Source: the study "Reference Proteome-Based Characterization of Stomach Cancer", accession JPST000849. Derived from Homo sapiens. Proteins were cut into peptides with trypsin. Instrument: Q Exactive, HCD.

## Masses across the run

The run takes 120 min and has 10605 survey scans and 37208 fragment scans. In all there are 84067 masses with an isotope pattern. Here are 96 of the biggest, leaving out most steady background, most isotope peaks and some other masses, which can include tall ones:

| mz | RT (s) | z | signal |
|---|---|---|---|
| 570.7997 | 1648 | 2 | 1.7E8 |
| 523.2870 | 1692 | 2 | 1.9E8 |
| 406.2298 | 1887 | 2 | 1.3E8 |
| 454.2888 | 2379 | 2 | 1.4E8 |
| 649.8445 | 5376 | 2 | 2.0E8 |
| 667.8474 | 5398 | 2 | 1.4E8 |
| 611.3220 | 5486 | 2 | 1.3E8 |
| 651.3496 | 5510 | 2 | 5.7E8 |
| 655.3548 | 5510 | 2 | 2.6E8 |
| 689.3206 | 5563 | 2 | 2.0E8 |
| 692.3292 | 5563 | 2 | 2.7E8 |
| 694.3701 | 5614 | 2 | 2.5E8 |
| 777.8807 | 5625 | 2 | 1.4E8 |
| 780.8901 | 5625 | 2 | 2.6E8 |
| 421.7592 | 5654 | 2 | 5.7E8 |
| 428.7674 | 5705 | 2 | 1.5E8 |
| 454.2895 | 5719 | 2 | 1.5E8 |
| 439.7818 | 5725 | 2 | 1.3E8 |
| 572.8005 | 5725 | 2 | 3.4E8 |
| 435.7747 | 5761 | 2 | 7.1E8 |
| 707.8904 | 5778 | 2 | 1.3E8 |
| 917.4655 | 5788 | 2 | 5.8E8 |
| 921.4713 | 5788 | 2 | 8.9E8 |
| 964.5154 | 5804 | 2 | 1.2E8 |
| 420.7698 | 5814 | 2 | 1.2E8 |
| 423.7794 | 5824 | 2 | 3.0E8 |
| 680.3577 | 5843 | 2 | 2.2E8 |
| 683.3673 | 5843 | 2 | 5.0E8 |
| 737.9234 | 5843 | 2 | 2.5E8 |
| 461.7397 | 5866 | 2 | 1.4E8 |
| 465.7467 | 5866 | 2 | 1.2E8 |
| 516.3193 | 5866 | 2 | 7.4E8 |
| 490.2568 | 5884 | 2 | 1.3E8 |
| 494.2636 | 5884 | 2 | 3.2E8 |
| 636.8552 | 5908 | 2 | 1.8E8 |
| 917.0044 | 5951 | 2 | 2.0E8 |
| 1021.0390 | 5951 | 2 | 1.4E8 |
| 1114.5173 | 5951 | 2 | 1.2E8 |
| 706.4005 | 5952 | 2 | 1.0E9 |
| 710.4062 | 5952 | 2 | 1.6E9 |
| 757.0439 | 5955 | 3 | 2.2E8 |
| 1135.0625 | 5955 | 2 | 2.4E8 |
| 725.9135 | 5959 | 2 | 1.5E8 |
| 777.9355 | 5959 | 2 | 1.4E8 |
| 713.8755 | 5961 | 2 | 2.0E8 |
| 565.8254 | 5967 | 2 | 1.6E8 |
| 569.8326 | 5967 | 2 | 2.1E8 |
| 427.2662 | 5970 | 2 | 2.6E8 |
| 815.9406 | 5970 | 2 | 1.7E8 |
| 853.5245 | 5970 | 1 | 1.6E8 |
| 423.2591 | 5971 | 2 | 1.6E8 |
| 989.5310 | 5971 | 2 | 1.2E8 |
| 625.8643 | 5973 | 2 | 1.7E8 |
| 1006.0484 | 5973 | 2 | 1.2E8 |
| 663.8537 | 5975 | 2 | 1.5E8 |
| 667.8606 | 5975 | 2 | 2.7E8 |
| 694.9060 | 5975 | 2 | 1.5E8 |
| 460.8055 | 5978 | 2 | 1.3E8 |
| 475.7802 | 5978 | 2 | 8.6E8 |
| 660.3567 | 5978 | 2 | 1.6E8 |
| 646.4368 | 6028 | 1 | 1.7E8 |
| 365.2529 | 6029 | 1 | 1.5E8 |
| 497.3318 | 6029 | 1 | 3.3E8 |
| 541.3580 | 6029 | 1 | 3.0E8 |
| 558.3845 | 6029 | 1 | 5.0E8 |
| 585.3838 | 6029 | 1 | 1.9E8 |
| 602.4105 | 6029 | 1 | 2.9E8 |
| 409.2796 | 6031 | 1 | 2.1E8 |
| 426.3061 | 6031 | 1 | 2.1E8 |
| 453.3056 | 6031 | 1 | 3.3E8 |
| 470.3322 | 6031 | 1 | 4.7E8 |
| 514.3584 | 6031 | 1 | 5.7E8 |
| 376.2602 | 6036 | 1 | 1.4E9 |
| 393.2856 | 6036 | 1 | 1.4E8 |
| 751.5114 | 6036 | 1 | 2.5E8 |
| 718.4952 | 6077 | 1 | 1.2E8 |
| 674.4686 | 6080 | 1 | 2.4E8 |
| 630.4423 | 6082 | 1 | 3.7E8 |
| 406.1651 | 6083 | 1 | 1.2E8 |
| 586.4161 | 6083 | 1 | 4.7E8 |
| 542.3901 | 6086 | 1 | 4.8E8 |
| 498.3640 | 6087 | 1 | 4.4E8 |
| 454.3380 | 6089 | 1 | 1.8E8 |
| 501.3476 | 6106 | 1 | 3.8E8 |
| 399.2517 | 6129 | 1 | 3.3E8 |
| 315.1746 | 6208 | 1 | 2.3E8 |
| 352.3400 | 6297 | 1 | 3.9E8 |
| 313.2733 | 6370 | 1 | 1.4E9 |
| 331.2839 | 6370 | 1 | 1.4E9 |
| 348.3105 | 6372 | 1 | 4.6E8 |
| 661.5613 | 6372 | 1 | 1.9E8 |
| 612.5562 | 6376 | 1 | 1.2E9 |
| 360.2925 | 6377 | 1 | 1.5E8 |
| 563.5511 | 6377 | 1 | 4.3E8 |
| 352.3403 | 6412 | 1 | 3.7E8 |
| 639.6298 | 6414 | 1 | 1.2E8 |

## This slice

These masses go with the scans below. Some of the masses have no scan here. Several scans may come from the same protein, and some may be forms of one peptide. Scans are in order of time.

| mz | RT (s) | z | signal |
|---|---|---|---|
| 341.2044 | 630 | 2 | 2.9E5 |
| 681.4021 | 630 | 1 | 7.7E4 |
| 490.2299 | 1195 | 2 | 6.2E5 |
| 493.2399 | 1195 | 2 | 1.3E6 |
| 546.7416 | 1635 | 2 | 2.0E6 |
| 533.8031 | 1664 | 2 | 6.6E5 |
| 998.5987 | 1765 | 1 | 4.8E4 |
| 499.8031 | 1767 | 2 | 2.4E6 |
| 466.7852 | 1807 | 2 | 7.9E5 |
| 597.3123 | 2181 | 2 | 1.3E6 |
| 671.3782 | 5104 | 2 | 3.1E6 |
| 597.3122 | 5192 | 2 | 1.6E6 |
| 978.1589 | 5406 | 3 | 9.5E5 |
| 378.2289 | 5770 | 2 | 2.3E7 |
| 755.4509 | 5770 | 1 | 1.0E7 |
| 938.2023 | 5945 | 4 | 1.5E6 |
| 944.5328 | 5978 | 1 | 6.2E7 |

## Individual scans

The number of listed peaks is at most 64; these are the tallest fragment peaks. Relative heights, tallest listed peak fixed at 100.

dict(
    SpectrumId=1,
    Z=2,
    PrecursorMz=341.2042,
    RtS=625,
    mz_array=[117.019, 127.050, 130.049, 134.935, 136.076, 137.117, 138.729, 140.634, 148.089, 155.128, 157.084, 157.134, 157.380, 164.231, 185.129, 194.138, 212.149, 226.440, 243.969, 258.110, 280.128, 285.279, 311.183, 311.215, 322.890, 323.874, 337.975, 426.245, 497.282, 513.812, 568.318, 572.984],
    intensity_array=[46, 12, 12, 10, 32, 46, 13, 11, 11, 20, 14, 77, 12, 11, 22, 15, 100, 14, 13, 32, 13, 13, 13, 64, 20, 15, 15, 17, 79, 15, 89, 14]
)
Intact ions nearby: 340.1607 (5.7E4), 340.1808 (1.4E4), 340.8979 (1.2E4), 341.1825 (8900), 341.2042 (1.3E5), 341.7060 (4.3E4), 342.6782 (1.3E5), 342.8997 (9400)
Peak assignments: y1 155.128 | y2 212.149 | y3 311.215 | y4 426.245 | y5 497.282 | y6 568.318 | b2 185.129 | y1-H2O 137.117 | y2-H2O 194.138 | a2 157.134 | internal-AAD 258.110
First choice: LAADVGK(+8.01) (0.99)

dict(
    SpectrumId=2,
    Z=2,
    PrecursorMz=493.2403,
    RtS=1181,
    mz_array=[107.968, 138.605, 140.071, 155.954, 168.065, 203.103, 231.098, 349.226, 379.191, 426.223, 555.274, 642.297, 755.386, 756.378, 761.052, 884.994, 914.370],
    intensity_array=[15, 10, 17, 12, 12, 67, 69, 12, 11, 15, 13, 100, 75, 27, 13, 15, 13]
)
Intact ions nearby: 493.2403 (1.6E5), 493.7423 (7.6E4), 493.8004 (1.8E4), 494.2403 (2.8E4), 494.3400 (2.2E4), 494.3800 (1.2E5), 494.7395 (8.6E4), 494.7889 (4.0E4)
Peak assignments: y3 426.223 | y4 555.274 | y5 642.297 | y6 755.386 | b2 231.098 | a2 203.103
First choice: TEISEMNR(+6.02) (0.99)

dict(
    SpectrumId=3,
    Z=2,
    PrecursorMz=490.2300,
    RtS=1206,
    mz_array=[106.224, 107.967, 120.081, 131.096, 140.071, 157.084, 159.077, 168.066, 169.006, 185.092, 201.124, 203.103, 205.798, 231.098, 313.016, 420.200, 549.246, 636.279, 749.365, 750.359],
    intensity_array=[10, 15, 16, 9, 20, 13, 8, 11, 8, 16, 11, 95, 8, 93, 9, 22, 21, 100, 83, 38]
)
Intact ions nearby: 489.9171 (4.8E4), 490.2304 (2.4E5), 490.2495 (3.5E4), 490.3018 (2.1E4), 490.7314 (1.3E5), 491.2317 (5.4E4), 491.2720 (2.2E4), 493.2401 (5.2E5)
Against scan 2, the neutral mass is about 6.02 Da lighter. Recurring here: scan 2's b2. Shifted by that mass: scan 2's y3 to 420.200, y4 to 549.246, y5 to 636.279, y6 to 749.365.
Peak assignments: y3 420.200 | y4 549.246 | y5 636.279 | y6 749.365 | b2 231.098 | a2 203.103 | internal-IS 201.124
First choice: TEISEMNR (0.98)

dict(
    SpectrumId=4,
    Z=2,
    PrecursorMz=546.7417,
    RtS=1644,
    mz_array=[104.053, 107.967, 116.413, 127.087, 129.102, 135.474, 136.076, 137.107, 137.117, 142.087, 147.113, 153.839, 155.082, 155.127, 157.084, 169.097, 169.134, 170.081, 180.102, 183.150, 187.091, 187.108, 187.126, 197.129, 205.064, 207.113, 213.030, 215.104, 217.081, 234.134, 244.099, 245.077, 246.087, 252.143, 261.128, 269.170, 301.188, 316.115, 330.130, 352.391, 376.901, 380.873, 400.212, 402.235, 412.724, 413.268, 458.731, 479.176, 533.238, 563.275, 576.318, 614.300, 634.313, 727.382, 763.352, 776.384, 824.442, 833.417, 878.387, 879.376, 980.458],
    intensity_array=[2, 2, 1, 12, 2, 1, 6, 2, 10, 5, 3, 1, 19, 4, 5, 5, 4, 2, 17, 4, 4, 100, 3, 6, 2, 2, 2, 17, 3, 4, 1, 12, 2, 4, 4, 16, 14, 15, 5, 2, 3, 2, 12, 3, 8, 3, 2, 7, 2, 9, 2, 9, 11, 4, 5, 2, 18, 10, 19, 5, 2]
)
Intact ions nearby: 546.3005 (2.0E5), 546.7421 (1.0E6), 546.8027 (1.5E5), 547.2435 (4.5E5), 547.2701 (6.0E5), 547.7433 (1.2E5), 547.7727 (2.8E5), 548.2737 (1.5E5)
Peak assignments: y1 155.127 | y2 269.170 | y3 400.212 | y4 563.275 | y5 634.313 | y6 763.352 | y7 878.387 | b2 215.104 | b3 330.130 | y1-H2O 137.117 | y2-NH3 252.143 | a2 187.108 | internal-DE-CO 217.081 | internal-DE 245.077 | internal-DEA 316.115 | internal-DEAY 479.176 | imm M 104.053 | imm Y 136.076
First choice: DVDEAYMNK(+8.01) (0.99)

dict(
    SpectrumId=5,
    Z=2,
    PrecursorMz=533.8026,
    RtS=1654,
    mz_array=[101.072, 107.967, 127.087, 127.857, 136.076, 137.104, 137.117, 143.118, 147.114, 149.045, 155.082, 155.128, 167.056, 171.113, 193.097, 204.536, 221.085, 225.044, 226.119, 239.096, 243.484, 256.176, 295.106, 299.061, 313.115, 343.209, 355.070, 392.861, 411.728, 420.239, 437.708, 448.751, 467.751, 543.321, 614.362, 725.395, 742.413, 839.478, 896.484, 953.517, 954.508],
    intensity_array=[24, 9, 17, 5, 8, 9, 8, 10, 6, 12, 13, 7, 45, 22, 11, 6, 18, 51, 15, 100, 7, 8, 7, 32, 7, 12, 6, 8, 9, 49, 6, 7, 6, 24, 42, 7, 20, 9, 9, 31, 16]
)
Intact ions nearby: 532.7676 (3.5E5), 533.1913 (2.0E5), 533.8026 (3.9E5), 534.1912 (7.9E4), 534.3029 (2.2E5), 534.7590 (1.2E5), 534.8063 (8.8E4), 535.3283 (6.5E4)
Peak assignments: y1 155.128 | y2 256.176 | y3 343.209 | y5 543.321 | y6 614.362 | y7 742.413 | y8 839.478 | y8 2+ 420.239 | y9 896.484 | y9 2+ 448.751 | y10 953.517 | b2 171.113 | y1-H2O 137.117 | y7-NH3 725.395 | y8-NH3 2+ 411.728 | a2 143.118 | imm Q 101.072
First choice: LGGPQASLSTK(+8.01) (0.99)

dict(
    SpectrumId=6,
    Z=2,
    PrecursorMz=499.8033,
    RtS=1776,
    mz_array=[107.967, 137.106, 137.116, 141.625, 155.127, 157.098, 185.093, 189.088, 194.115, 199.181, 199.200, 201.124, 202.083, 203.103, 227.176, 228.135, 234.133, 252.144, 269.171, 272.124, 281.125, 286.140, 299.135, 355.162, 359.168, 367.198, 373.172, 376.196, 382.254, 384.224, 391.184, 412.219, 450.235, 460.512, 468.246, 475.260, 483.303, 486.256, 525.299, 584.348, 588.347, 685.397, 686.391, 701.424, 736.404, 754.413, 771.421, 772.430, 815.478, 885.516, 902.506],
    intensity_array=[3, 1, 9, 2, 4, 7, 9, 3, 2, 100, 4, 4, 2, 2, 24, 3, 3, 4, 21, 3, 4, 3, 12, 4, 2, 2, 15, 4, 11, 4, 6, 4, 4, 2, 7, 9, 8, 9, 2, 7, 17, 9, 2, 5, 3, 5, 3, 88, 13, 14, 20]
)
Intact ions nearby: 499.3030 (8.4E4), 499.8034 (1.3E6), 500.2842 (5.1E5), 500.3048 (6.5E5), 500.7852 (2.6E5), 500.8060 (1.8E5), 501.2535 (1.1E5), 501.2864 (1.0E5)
Peak assignments: y1 155.127 | y2 269.171 | y3 382.254 | y4 483.303 | y5 584.348 | y6 685.397 | y7 772.430 | y8 885.516 | b2 227.176 | y1-H2O 137.116 | y2-NH3 252.144 | y7-H2O 754.413 | a2 199.181 | internal-TT-H2O 185.093 | internal-ST 189.088 | internal-IS 201.124 | internal-TT 203.103 | internal-LN 228.135 | internal-STTT 391.184
First choice: IISTTTLNK(+8.01) (0.99)

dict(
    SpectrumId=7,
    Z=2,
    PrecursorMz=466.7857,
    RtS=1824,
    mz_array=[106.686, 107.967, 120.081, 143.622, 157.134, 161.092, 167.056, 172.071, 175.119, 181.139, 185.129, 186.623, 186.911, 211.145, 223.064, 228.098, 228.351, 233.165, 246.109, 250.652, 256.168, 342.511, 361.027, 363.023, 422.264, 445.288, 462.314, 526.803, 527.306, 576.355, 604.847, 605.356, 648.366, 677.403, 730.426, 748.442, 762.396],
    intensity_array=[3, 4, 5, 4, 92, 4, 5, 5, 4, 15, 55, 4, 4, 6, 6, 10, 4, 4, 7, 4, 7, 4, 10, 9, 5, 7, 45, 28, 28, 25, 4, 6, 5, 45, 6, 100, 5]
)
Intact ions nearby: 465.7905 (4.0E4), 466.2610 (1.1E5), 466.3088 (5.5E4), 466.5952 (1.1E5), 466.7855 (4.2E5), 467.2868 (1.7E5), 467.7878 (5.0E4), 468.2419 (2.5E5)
Peak assignments: y1 181.139 | y4 462.314 | y5 576.355 | y6 677.403 | y7 748.442 | b2 185.129 | b3 256.168 | y4-NH3 445.288 | y7-H2O 730.426 | y8-H2O 2+ 422.264 | a2 157.134
First choice: ALATNPALR(+6.02) (0.99)

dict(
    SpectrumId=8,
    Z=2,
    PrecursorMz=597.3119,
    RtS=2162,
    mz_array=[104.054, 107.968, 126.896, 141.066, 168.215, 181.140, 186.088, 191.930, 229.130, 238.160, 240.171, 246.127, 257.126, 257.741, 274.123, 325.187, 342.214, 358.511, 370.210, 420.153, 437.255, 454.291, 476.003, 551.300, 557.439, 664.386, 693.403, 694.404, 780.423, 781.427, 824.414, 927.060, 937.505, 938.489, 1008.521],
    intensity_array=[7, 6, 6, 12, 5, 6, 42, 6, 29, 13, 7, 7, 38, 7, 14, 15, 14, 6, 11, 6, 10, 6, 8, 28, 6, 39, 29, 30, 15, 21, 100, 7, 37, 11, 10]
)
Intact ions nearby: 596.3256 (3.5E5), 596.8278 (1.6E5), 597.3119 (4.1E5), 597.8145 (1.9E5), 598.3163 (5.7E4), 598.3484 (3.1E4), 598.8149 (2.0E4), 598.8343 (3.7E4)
Peak assignments: y1 181.140 | y2 238.160 | y4 437.255 | y5 551.300 | y6 664.386 | y7 824.414 | y8 937.505 | y9 1008.521 | b3 186.088 | b4 257.126 | b5 370.210 | a4 229.130 | a5 342.214 | internal-LC(+57.02)-CO 246.127 | internal-LC(+57.02) 274.123
First choice: GGAALC(+57.02)LNAQGR(+6.02) (0.99)

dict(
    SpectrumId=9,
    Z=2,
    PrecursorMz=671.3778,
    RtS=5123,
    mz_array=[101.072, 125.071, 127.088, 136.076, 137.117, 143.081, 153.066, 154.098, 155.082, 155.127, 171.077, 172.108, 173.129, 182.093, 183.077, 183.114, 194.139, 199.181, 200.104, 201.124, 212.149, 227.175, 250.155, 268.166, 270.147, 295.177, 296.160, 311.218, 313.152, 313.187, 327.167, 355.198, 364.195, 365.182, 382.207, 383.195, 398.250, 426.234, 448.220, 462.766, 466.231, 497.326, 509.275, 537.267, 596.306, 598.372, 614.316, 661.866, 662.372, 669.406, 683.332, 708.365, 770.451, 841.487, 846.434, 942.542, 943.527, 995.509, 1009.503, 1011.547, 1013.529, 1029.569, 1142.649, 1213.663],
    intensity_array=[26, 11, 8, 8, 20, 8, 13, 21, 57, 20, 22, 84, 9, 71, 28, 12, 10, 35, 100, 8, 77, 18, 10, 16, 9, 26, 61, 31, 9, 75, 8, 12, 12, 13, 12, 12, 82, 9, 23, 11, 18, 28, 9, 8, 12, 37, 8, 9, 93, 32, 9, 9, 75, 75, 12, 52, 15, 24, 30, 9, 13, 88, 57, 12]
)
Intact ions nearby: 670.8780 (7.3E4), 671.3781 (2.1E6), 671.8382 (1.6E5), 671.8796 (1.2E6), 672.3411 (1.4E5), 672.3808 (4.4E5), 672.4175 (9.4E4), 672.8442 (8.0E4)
Peak assignments: y1 155.127 | y2 212.149 | y3 311.218 | y4 398.250 | y5 497.326 | y6 598.372 | y7 669.406 | y8 770.451 | y9 841.487 | y10 942.542 | y11 1029.569 | y12 1142.649 | b2 200.104 | b3 313.187 | y1-H2O 137.117 | y2-H2O 194.139 | y10-H2O 2+ 462.766 | y11-H2O 1011.547 | b2-H2O 182.093 | b2-NH3 183.077 | b3-H2O 295.177 | b3-NH3 296.160 | b4-H2O 382.207 | b4-NH3 383.195 | b11-H2O 1013.529 | a1 101.072 | a2 172.108 | precursor-H2O 2+ 662.372 | internal-LS-CO 173.129 | internal-LS-H2O 183.114 | internal-LS 201.124
First choice: QALSTATATVSVGK(+8.01) (0.99)

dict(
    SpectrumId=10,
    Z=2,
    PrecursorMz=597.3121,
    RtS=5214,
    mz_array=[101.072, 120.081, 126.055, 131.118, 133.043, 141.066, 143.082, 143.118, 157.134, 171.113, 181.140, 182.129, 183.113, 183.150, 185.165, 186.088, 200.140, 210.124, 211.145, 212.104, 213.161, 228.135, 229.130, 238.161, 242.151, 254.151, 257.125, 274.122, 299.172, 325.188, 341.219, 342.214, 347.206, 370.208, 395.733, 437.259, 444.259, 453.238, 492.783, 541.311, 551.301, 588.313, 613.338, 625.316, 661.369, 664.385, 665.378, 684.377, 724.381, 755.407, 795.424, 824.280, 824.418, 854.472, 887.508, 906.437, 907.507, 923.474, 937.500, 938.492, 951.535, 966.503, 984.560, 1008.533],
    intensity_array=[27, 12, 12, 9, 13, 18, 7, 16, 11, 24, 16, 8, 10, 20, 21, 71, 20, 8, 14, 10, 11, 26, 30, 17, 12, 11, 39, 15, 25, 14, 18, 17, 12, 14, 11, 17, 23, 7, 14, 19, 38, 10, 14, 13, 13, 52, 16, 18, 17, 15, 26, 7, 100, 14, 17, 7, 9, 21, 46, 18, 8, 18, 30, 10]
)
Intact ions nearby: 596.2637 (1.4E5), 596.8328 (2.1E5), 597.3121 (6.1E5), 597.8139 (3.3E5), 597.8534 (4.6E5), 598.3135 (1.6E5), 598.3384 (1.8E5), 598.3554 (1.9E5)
The same precursor as scan 8, but 51 min later. Recurring here: that scan's y1, y2, y4, y5, y6, y7, y8 and y9.
Peak assignments: y1 181.140 | y2 238.161 | y4 437.259 | y5 551.301 | y6 664.385 | y7 824.418 | y8 937.500 | y9 1008.533 | b3 186.088 | b4 257.125 | b5 370.208 | b7-H2O 625.316 | a4 229.130 | a5 342.214 | precursor-H2O 2+ 588.313 | internal-LNA 299.172 | imm Q 101.072 | imm C(cam) 133.043
First choice: GGAALC(+57.02)LNAQGR(+6.02) (0.99)

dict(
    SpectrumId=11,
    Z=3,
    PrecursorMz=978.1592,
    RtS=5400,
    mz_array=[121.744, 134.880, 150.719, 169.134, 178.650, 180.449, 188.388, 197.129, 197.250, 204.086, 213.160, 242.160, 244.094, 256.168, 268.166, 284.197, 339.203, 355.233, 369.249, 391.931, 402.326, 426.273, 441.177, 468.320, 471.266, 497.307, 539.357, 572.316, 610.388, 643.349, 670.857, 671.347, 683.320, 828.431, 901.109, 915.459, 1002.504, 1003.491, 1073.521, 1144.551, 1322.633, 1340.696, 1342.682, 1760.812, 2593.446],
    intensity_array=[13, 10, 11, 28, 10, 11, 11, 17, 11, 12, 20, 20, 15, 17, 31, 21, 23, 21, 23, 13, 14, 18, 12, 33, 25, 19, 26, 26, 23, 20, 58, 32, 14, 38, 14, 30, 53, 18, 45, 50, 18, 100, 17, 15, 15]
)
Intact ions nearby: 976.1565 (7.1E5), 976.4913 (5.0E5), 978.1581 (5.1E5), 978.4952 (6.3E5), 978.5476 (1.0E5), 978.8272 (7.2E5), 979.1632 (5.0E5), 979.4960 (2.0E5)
Peak assignments: y2 242.160 | y4 471.266 | y5 572.316 | y6 643.349 | y8 828.431 | y9 915.459 | y10 1002.504 | y11 1073.521 | y12 1144.551 | y14 1340.696 | y14 2+ 670.857 | b2 213.160 | b3 284.197 | b4 355.233 | b5 468.320 | b6 539.357 | b7 610.388 | internal-PV-CO 169.134 | internal-PV 197.129 | internal-LAA 256.168 | internal-APV 268.166 | internal-APVA 339.203 | internal-LAAL 369.249
First choice: VLAALAASSGSSSASSSSAPVAASSGQATTQSK(+8.01) (0.99)

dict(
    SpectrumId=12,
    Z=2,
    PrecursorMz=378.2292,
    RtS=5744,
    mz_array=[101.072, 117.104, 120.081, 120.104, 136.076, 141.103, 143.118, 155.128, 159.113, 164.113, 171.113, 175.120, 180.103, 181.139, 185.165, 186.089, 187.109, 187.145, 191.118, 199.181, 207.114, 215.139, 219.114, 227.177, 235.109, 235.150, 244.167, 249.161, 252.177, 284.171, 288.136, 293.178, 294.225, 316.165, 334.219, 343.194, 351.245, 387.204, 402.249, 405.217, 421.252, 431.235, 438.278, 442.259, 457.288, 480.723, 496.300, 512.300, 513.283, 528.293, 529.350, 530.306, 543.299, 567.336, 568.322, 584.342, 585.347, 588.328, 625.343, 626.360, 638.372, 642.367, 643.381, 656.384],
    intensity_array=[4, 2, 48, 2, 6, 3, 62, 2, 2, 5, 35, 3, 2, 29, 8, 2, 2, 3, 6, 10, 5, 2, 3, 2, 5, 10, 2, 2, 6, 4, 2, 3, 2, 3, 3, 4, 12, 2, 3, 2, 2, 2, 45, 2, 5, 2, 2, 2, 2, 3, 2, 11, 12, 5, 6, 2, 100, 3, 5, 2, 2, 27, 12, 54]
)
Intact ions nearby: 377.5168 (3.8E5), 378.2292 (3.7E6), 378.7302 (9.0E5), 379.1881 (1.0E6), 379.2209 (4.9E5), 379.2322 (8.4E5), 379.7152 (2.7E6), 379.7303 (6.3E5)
Peak assignments: y1 181.139 | y2 252.177 | y3 351.245 | y4 438.278 | y5 585.347 | y5 2+ 293.178 | y6 656.384 | b2 171.113 | b4 405.217 | y1-NH3 164.113 | y2-NH3 235.150 | y3-NH3 334.219 | y4-NH3 421.252 | y5-H2O 567.336 | y5-NH3 568.322 | y5-H2O 2+ 284.171 | y6-H2O 638.372 | b4-H2O 387.204 | a2 143.118 | internal-SV-CO 159.113 | internal-SV 187.109 | internal-AF-CO 191.118 | internal-FS-CO 207.114 | internal-AF 219.114 | internal-FS 235.109 | imm F 120.081
First choice: VAFSVAR(+6.02) (0.99)

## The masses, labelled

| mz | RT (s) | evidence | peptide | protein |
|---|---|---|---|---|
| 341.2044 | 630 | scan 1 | LAADVGK(+8.01) | SLC25A4 (or a close relative) |
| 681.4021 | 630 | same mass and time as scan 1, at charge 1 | LAADVGK(+8.01) | SLC25A4 (or a close relative) |
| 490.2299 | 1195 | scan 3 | TEISEMNR | KRT8 (or a close relative) |
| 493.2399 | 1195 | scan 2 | TEISEMNR(+6.02) | KRT8 (or a close relative) |
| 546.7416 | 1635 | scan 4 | DVDEAYMNK(+8.01) | KRT8 (or a close relative) |
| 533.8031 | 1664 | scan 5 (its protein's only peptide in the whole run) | LGGPQASLSTK(+8.01) | DECR2 (rests on one peptide) |
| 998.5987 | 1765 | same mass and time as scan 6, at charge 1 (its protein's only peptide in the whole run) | IISTTTLNK(+8.01) | KRT4 (or a close relative), a contaminant (rests on one peptide) |
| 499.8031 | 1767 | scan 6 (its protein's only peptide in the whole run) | IISTTTLNK(+8.01) | KRT4 (or a close relative), a contaminant (rests on one peptide) |
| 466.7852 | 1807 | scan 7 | ALATNPALR(+6.02) | UBR4 |
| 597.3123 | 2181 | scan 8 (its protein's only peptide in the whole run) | GGAALC(+57.02)LNAQGR(+6.02) | ESRP1 (rests on one peptide) |
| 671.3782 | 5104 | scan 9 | QALSTATATVSVGK(+8.01) | EPPK1 |
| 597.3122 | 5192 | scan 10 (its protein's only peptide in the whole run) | GGAALC(+57.02)LNAQGR(+6.02) | ESRP1 (rests on one peptide) |
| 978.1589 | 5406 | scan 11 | VLAALAASSGSSSASSSSAPVAASSGQATTQSK(+8.01) | UBR4 |
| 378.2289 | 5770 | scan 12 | VAFSVAR(+6.02) | RPL3 |
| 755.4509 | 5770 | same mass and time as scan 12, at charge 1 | VAFSVAR(+6.02) | RPL3 |
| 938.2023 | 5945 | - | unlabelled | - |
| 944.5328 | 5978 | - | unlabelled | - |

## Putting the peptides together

- Scans 2, 3 and 4: 2 peptides of Keratin, type II cytoskeletal 8 (KRT8, P05787). These scans cover residues 199-207 and 305-312 of its 483 residues.
- Scans 7 and 11: 2 peptides of E3 ubiquitin-protein ligase UBR4 (UBR4, Q5T4S7). These scans cover residues 3332-3364 and 3889-3897 of its 5183 residues.